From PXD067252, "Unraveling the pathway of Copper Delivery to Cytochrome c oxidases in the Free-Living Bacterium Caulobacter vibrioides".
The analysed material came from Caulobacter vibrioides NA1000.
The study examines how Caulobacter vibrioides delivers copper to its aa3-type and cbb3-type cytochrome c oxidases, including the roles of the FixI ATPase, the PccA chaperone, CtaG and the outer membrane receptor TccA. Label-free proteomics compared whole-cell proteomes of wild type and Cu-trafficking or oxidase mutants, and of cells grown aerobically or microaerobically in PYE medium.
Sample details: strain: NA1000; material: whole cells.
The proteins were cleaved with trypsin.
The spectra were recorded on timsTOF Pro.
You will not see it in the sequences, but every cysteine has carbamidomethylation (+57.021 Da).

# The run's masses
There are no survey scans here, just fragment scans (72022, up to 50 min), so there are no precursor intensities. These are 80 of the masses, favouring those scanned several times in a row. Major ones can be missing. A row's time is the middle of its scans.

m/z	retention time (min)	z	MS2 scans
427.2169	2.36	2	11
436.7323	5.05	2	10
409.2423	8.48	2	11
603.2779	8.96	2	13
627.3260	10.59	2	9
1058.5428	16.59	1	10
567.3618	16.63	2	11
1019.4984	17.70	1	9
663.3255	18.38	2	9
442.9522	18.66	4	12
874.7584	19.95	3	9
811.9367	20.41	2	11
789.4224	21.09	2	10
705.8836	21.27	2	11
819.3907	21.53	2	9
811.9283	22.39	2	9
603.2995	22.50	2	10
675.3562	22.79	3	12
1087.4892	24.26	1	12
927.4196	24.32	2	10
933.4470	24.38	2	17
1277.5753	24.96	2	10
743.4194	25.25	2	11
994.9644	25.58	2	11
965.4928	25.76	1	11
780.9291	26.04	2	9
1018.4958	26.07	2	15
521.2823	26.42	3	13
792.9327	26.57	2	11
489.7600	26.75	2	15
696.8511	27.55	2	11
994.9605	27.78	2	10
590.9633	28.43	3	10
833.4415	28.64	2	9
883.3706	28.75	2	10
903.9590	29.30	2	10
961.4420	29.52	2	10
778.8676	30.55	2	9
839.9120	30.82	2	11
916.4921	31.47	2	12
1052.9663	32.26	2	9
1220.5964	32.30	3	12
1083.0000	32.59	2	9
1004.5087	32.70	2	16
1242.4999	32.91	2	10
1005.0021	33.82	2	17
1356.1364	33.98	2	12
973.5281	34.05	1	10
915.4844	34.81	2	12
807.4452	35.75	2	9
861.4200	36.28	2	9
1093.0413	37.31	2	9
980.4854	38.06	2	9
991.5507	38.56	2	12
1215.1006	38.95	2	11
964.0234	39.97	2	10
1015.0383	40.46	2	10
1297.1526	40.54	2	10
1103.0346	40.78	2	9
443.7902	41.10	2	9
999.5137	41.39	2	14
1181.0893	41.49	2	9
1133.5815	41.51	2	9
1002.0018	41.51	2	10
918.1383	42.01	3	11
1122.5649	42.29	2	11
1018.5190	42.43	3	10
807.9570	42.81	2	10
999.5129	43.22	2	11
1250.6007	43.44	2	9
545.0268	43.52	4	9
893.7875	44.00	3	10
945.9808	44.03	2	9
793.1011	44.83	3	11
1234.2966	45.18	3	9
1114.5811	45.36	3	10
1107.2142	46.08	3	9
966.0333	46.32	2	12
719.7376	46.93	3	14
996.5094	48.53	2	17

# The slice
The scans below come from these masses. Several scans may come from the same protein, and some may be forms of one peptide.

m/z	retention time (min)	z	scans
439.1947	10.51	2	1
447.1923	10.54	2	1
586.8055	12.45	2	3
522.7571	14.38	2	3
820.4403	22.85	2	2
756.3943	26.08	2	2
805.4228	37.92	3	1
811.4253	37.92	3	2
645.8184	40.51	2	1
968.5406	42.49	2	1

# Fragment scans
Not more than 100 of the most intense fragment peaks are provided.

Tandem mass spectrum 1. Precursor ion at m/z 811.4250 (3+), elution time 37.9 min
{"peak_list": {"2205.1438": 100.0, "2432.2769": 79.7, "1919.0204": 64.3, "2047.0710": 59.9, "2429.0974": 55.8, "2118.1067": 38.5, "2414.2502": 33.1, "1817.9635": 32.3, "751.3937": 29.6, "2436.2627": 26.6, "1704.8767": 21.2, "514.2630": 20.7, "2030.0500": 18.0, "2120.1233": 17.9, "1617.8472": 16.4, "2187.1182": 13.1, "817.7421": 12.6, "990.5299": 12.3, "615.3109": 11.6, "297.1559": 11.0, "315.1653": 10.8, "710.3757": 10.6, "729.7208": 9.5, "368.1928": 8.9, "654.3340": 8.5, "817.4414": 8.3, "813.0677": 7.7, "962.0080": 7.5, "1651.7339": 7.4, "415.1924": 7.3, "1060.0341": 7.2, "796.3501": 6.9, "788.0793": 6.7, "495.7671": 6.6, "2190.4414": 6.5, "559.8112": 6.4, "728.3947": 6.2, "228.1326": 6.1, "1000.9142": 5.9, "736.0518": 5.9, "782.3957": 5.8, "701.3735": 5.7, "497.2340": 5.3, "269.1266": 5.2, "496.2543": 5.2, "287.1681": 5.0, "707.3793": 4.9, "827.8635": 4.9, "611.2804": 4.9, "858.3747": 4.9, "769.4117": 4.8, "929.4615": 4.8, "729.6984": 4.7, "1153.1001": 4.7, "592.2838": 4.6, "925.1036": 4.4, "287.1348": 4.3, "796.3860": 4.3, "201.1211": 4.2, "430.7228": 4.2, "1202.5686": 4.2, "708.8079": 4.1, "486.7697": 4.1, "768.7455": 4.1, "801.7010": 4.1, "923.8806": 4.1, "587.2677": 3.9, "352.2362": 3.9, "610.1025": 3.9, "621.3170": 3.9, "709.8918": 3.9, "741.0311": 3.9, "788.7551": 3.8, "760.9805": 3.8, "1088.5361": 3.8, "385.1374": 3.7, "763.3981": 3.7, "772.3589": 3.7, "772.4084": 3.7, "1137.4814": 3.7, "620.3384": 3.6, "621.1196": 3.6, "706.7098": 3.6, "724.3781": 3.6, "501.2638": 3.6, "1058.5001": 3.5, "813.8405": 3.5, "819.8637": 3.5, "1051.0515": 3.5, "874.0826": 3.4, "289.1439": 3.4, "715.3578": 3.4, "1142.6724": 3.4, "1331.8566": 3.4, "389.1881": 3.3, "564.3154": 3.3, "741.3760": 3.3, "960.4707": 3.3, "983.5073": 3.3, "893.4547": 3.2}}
Top candidate: AGVSAQTLSEADALKPTFNSLSPK (confidence 0.90)
Protein: Sodium export permease protein (CCNA_03407, A0A0H3CBI4)
Identified fragments:
- y21+, 2205.1438
- prec+, 2432.2769
- y18+, 1919.0204
- y19+, 2047.0710
- y20+, 2118.1067
- y17+, 1817.9635
- y16+, 1704.8767
- b6+, 514.2630
- y19-NH3+, 2030.0500
- y15+, 1617.8472
- y21-H2O+, 2187.1182
- y9+, 990.5299
- b7+, 615.3109
- b4-H2O+, 297.1559
- b4+, 315.1653
- b8-H2O+, 710.3757
- b5-H2O+, 368.1928
- y9++, 495.7671
- y10++, 559.8112
- b8+, 728.3947
- b3+, 228.1326
- b6-NH3+, 497.2340
- int(SAQ-H2O), 269.1266
- b6-H2O+, 496.2543
- int(SAQ), 287.1348
- y22+++, 768.7455
- y20-NH3++, 1051.0515

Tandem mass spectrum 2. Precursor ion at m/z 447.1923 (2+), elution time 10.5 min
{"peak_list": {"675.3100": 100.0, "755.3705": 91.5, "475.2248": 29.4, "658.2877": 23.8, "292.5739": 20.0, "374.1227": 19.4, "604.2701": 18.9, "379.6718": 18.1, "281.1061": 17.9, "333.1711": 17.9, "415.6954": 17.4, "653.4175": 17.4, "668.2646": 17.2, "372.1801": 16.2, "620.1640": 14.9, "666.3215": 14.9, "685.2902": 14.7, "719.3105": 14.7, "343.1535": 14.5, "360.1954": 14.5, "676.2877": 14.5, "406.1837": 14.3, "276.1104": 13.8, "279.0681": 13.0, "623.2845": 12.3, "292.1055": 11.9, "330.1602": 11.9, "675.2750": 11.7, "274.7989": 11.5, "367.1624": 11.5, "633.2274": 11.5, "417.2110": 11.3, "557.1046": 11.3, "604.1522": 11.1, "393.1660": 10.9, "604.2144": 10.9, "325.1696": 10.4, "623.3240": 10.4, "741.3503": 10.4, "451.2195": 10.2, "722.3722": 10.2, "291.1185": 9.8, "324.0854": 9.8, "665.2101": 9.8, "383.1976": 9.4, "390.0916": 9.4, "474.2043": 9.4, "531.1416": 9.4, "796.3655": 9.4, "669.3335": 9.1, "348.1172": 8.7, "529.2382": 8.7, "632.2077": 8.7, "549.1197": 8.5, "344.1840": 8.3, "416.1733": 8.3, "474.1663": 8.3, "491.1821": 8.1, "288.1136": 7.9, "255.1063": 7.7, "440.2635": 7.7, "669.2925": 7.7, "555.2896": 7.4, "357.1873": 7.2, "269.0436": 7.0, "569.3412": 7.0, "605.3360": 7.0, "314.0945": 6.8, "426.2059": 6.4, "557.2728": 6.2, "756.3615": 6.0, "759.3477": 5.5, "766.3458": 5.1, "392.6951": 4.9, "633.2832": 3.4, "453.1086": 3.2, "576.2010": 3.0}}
Top candidate: AM[Oxidation]AEDQGR (confidence 0.98)
Protein: Sodium export permease protein (CCNA_03407, A0A0H3CBI4)
Identified fragments:
- y6+, 675.3100
- y4+, 475.2248
- y6-NH3+, 658.2877
- y5+, 604.2701
- y3+, 360.1954

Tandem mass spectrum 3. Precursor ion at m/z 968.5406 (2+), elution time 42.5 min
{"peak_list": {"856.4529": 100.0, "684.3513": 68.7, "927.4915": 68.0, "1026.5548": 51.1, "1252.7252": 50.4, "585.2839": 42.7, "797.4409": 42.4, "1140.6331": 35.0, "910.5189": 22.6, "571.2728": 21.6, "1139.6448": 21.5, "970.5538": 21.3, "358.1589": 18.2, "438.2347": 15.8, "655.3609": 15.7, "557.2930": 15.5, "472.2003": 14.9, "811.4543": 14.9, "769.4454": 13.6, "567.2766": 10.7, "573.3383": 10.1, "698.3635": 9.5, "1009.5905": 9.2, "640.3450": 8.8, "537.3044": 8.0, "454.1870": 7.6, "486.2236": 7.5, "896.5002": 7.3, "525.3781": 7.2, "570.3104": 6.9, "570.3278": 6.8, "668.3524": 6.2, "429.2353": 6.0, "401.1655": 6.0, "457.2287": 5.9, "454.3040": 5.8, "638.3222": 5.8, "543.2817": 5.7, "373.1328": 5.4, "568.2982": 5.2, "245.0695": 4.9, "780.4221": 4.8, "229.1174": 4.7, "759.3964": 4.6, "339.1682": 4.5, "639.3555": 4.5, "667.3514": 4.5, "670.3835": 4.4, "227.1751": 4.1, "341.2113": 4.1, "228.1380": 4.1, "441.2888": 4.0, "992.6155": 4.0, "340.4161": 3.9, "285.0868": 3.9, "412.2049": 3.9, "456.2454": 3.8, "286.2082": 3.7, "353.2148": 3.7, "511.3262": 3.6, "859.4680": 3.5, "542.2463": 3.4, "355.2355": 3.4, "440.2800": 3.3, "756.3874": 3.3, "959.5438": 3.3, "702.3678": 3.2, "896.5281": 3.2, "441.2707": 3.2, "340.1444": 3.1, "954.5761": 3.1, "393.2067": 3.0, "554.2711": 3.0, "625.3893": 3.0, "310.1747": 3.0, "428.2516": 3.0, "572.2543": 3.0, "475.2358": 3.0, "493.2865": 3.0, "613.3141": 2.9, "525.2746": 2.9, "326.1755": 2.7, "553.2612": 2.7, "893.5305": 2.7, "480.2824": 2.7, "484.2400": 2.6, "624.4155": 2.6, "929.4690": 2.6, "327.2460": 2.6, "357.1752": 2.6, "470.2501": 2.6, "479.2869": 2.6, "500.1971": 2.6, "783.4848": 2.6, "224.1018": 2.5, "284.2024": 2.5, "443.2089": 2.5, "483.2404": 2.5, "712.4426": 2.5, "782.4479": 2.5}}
Top candidate: LDEVGAVILVAPGEEVVAR (confidence 0.99)
Protein: Type II secretion pathway protein L (CCNA_00180, A0A0H3C657)
Identified fragments:
- y8+, 856.4529
- b7+, 684.3513
- y9+, 927.4915
- y10+, 1026.5548
- y12+, 1252.7252
- b6+, 585.2839
- b8+, 797.4409
- b9+, 910.5189
- y11+, 1139.6448
- b3+, 358.1589
- a6+, 557.2930
- a8+, 769.4454
- b6-H2O+, 567.2766
- y5+, 573.3383
- b10+, 1009.5905
- y11++, 570.3278
- a4+, 429.2353
- int(DEVG), 401.1655
- b4+, 457.2287
- b2+, 229.1174
- y7+, 759.3964
- int(IL), 227.1751
- prec-H2O++, 959.5438
- y6+, 702.3678
- b3-H2O+, 340.1444
- int(EVGA), 357.1752

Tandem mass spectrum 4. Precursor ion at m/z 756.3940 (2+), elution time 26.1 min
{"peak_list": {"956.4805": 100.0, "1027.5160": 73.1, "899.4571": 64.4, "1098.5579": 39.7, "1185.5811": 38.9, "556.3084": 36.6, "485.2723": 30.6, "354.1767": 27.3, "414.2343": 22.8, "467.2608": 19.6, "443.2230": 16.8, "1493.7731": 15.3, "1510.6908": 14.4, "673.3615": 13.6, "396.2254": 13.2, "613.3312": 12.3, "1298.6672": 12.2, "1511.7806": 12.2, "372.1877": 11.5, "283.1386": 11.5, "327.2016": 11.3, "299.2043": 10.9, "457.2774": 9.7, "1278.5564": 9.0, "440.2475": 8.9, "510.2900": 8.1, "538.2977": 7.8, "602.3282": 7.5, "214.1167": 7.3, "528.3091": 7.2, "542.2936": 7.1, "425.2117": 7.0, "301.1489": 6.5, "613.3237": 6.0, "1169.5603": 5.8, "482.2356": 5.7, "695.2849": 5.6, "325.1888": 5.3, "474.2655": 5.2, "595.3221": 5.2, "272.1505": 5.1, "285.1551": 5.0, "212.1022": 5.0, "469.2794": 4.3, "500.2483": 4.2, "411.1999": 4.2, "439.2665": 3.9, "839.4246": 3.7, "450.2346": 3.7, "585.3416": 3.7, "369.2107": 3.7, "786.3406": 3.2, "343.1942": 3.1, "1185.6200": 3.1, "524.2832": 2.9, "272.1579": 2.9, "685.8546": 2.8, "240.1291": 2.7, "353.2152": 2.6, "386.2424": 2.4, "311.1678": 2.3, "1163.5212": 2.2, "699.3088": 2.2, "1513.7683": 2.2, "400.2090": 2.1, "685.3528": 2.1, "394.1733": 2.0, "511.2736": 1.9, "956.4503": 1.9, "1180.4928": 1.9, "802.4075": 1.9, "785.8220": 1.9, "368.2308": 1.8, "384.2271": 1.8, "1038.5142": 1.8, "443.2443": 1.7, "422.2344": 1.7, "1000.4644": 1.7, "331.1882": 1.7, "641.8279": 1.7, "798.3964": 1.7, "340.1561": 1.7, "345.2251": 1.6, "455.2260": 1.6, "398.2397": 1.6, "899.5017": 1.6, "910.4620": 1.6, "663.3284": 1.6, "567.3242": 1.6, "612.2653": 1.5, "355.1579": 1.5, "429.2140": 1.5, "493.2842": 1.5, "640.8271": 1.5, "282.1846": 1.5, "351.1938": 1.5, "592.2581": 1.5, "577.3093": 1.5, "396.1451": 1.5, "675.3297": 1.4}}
Top candidate: AAALSAAGPEAQEAVR (confidence 0.99)
Protein: Sodium export permease protein (CCNA_03407, A0A0H3CBI4)
Identified fragments:
- y9+, 956.4805
- y10+, 1027.5160
- y8+, 899.4571
- y11+, 1098.5579
- y12+, 1185.5811
- b7+, 556.3084
- b6+, 485.2723
- b5+, 414.2343
- b6-H2O+, 467.2608
- y6+, 673.3615
- b5-H2O+, 396.2254
- b8+, 613.3312
- y13+, 1298.6672
- prec+, 1511.7806
- b4+, 327.2016
- a6+, 457.2774
- b7-H2O+, 538.2977
- y5+, 602.3282
- b3+, 214.1167
- y4+, 474.2655
- b8-H2O+, 595.3221
- b10+, 839.4246
- y8++, 450.2346
- int(AALS), 343.1942
- int(ALS), 272.1579
- y14++ isotope, 685.8546
- a5+, 386.2424
- y14++, 685.3528
- y7+, 802.4075
- b12+, 1038.5142
- y3+, 345.2251
- b11+, 910.4620
- int(AGPE), 355.1579
- y13-H2O++, 640.8271

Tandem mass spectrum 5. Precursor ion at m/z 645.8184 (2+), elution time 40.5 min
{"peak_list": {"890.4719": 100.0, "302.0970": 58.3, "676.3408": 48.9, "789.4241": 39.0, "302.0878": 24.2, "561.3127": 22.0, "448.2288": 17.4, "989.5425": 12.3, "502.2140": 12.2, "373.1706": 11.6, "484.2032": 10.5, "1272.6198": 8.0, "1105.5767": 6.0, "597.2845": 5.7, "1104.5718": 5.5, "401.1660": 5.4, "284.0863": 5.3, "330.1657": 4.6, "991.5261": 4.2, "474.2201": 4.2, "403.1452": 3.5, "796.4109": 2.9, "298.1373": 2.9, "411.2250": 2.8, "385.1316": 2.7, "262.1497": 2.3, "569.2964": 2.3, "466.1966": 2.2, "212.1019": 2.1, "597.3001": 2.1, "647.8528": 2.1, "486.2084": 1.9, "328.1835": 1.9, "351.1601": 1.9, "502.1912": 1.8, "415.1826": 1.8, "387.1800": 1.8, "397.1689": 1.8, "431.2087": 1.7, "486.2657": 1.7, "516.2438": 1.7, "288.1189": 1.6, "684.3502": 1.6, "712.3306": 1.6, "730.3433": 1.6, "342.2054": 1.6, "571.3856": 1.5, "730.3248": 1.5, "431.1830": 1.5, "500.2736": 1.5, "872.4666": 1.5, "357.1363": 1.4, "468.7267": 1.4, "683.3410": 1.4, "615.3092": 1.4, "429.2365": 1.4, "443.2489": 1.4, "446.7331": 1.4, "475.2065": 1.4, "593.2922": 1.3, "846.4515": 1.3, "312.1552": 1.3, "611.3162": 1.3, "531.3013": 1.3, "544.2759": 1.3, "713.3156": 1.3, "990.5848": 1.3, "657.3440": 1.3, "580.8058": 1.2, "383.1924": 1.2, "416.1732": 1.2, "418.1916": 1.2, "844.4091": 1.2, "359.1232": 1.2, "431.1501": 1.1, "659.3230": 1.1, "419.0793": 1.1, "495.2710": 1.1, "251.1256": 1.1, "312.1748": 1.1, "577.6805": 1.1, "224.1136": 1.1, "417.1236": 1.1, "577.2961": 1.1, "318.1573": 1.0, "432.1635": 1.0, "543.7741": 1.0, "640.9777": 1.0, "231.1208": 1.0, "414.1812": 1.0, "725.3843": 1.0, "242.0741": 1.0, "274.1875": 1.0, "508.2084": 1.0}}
Top candidate: DADVTLDLWSR (confidence 0.99)
Protein: Sodium export permease protein (CCNA_03407, A0A0H3CBI4)
Identified fragments:
- y7+, 890.4719
- b3+, 302.0970
- y5+, 676.3408
- y6+, 789.4241
- y4+, 561.3127
- y3+, 448.2288
- y8+, 989.5425
- b5+, 502.2140
- a4+, 373.1706
- b5-H2O+, 484.2032
- y9+ isotope, 1105.5767
- b6-H2O+, 597.2845
- y9+, 1104.5718
- b4+, 401.1660
- b3-H2O+, 284.0863
- int(TLD), 330.1657
- a5+, 474.2201
- y2+, 262.1497
- y3-NH3+, 431.2087
- y8-H2O++, 486.2657
- b7+, 730.3248
- y7-H2O+, 872.4666
- int(DVTL), 429.2365
- int(TLDL), 443.2489
- int(TLD-H2O), 312.1552
- y9-NH3++, 544.2759
- y8++, 495.2710

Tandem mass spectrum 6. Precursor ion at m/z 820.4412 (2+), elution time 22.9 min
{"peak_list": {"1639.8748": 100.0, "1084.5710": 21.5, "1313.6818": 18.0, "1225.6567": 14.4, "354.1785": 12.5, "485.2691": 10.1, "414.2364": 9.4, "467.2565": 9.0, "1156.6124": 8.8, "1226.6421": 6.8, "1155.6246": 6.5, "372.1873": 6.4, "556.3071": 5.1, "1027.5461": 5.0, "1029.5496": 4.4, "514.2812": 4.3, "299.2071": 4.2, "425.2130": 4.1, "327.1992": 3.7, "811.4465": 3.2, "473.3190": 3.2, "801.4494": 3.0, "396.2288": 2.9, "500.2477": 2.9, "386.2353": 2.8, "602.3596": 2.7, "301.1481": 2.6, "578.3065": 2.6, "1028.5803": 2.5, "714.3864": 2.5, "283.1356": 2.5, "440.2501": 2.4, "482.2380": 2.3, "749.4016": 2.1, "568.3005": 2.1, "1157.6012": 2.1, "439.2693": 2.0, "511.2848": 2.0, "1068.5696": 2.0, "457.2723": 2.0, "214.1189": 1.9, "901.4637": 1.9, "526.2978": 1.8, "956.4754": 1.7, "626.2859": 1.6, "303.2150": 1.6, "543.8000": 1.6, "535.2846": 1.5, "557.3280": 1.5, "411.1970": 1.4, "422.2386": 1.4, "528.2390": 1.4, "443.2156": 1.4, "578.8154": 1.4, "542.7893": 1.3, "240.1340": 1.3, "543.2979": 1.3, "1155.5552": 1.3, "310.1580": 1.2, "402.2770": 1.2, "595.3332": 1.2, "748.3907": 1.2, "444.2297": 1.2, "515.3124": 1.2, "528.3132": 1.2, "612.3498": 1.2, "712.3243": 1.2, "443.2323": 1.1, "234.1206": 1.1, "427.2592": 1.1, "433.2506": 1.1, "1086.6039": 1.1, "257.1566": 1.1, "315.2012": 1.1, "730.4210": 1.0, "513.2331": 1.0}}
Relative to scan 4, this peptide measures about 128.09 Da heavier. The peaks in common include that scan's b3+, b4+, b5+, b6+ and b7+. Shifted by that mass: that scan's y3+ to 473.3190 (y4+ here), y4+ to 602.3596 (y5+ here), y5+ to 730.4210 (y6+ here), y6+ to 801.4494 (y7+ here), y8+ to 1027.5461 (y9+ here).
Top candidate: AAALSAAGPEAQEAVRK (confidence 0.99)
Protein: Sodium export permease protein (CCNA_03407, A0A0H3CBI4)
Identified fragments:
- prec+, 1639.8748
- y10+, 1084.5710
- y13+, 1313.6818
- b6+, 485.2691
- b5+, 414.2364
- b6-H2O+, 467.2565
- y12+, 1226.6421
- y11+, 1155.6246
- b7+, 556.3071
- y9+, 1027.5461
- y9++, 514.2812
- a4+, 299.2071
- b4+, 327.1992
- prec-H2O++, 811.4465
- y4+, 473.3190
- y7+, 801.4494
- b5-H2O+, 396.2288
- a5+, 386.2353
- y5+, 602.3596
- y11++, 578.3065
- y15++, 749.4016
- a6+, 457.2723
- b3+, 214.1189
- y2+, 303.2150
- y10++, 542.7893
- y3+, 402.2770
- a7+, 528.3132
- y6+, 730.4210

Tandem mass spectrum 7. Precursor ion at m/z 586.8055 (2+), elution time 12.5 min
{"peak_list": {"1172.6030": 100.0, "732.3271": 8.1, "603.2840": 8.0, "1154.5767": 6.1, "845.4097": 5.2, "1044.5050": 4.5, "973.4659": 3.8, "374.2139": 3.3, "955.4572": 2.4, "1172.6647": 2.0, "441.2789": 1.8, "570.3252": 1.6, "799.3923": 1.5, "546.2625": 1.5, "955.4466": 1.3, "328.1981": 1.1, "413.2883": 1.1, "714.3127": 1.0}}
Top candidate: KAQLEGGDAAGR (confidence 0.99)
Protein: Sodium export permease protein (CCNA_03407, A0A0H3CBI4)
Identified fragments:
- prec+, 1172.6030
- y8+, 732.3271
- y7+, 603.2840
- y9+, 845.4097
- y11+, 1044.5050
- y10+, 973.4659
- y4+, 374.2139
- y10-H2O+, 955.4572
- b4+, 441.2789
- b5+, 570.3252
- b8+, 799.3923
- y6+, 546.2625
- b3+, 328.1981
- a4+, 413.2883
- y8-H2O+, 714.3127

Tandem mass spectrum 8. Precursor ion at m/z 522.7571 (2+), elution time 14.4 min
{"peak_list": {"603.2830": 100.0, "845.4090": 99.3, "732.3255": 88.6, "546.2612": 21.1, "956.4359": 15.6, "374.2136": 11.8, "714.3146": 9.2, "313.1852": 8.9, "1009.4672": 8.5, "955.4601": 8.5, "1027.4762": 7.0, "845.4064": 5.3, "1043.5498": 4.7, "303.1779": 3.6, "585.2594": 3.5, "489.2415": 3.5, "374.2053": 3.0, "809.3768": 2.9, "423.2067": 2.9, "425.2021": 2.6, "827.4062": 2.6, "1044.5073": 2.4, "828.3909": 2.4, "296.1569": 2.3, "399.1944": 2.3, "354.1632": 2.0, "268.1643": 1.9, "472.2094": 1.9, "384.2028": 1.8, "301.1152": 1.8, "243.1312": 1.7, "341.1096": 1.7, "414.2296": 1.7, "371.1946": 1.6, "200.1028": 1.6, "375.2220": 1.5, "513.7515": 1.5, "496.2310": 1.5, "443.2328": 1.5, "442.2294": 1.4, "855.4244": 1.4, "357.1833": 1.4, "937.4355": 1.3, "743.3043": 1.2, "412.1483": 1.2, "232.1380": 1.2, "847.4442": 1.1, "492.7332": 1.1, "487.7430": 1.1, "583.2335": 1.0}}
Compared with scan 7, the neutral mass is about 128.10 Da lighter. Recurring here: that scan's y4+, y6+, y7+, y8+ and y9+. Moved by the same mass: scan 7's b3+ to 200.1028 (b2+ here), b4+ to 313.1852 (b3+ here), b5+ to 442.2294 (b4+ here).
Top candidate: AQLEGGDAAGR (confidence 0.99)
Protein: Sodium export permease protein (CCNA_03407, A0A0H3CBI4)
Identified fragments:
- y7+, 603.2830
- y9+, 845.4090
- y8+, 732.3255
- y6+, 546.2612
- y10-NH3+, 956.4359
- y4+, 374.2136
- y8-H2O+, 714.3146
- b3+, 313.1852
- y10-H2O+, 955.4601
- y3+, 303.1779
- y5+, 489.2415
- y9++, 423.2067
- b4-NH3+, 425.2021
- y9-H2O+, 827.4062
- prec+, 1044.5073
- y9-NH3+, 828.3909
- b3-NH3+, 296.1569
- y5-NH3+, 472.2094
- int(GGDA), 301.1152
- int(LE), 243.1312
- int(QLE), 371.1946
- b2+, 200.1028
- prec-H2O++, 513.7515
- b4+, 442.2294
- y4-NH3+, 357.1833
- y2+, 232.1380

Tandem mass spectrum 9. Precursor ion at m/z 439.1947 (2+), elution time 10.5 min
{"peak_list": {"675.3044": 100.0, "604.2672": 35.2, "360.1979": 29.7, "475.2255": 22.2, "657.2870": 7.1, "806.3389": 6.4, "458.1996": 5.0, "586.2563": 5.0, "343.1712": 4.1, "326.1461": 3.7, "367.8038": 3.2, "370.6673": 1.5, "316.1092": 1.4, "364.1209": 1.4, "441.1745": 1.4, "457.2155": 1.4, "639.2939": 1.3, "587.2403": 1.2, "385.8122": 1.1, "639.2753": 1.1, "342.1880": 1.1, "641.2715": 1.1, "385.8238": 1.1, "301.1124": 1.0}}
Against scan 2, this peptide measures about 16.00 Da lighter. Recurring here: that scan's y3+, y4+, y5+ and y6+.
Top candidate: AMAEDQGR (confidence 0.99)
Protein: Sodium export permease protein (CCNA_03407, A0A0H3CBI4)
Identified fragments:
- y6+, 675.3044
- y5+, 604.2672
- y3+, 360.1979
- y4+, 475.2255
- y6-H2O+, 657.2870
- y7+, 806.3389
- y4-NH3+, 458.1996
- y5-H2O+, 586.2563
- y3-NH3+, 343.1712
- y4-H2O+, 457.2155
- y5-NH3+, 587.2403
- y3-H2O+, 342.1880
- int(DQG), 301.1124

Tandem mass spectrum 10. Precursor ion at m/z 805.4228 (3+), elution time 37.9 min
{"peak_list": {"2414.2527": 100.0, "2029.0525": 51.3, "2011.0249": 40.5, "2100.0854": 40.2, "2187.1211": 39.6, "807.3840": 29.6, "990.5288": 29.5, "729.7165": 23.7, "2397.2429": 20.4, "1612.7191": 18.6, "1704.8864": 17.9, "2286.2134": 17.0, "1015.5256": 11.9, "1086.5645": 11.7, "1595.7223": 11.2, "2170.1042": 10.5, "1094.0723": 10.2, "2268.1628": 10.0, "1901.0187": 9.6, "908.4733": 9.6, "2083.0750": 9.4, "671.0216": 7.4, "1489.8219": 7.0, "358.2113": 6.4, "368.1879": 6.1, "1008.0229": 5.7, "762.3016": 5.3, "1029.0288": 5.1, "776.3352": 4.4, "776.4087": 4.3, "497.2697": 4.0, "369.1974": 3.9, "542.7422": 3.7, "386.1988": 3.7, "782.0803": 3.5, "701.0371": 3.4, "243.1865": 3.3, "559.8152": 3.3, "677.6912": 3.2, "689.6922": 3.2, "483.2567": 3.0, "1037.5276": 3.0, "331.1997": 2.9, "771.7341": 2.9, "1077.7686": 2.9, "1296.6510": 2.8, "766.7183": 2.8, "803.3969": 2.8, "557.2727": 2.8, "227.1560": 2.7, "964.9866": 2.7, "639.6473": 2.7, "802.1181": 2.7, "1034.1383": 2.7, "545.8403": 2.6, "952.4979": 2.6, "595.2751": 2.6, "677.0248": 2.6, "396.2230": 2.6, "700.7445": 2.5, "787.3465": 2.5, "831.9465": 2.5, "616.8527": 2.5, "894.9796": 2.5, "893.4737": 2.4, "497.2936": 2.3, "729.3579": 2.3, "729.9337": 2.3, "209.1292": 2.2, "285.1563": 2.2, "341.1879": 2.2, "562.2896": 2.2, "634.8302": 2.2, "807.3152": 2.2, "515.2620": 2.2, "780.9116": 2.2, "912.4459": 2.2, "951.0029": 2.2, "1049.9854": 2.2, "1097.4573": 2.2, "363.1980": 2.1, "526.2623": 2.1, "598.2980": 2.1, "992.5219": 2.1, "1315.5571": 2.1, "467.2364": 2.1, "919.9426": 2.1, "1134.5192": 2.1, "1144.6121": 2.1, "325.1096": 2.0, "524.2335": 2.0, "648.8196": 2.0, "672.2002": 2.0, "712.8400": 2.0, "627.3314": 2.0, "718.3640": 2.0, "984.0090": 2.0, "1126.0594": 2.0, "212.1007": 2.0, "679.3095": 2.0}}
Top candidate: AGVSAQT[Dehydrated]LSEADALKPTFNSLSPK (confidence 0.35)
Protein: Sodium export permease protein (CCNA_03407, A0A0H3CBI4), if the peptide is right
Identified fragments:
- prec+, 2414.2527
- y19+, 2029.0525
- y19-H2O+, 2011.0249
- y20+, 2100.0854
- y21+, 2187.1211
- y9+, 990.5288
- y21+++, 729.7165
- y16+, 1704.8864
- y22+, 2286.2134
- y21-NH3+, 2170.1042
- y21++, 1094.0723
- b23+, 2268.1628
- y18+, 1901.0187
- y20-NH3+, 2083.0750
- a5+, 358.2113
- b5-H2O+, 368.1879
- b5+, 386.1988
- y10++, 559.8152
- y3+, 331.1997
- b14+, 1296.6510
- b17-NH3++, 803.3969
- int(AQT[Dehydrated]L), 396.2230
- y8+, 893.4737
- y18++, 951.0029
- b23-NH3++, 1126.0594

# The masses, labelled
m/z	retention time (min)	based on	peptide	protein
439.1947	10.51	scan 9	AMAEDQGR	Sodium export permease protein (A0A0H3CBI4)
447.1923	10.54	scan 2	AM[Oxidation]AEDQGR	Sodium export permease protein (A0A0H3CBI4)
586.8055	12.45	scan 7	KAQLEGGDAAGR	Sodium export permease protein (A0A0H3CBI4)
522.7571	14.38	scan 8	AQLEGGDAAGR	Sodium export permease protein (A0A0H3CBI4)
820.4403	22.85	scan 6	AAALSAAGPEAQEAVRK	Sodium export permease protein (A0A0H3CBI4)
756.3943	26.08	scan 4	AAALSAAGPEAQEAVR	Sodium export permease protein (A0A0H3CBI4)
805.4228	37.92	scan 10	AGVSAQT[Dehydrated]LSEADALKPTFNSLSPK (only a guess)	Sodium export permease protein (A0A0H3CBI4), if the peptide is right
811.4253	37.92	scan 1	AGVSAQTLSEADALKPTFNSLSPK	Sodium export permease protein (A0A0H3CBI4)
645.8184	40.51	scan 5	DADVTLDLWSR	Sodium export permease protein (A0A0H3CBI4)
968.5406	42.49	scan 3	LDEVGAVILVAPGEEVVAR	Type II secretion pathway protein L (A0A0H3C657)

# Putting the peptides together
- Scans 1, 2, 4, 5, 6, 7, 8 and 9: 7 peptides of Sodium export permease protein (CCNA_03407, A0A0H3CBI4). These scans cover residues 68-75, 83-110, 172-182 and 209-232 of its 476 residues. Scan 10 may belong here too.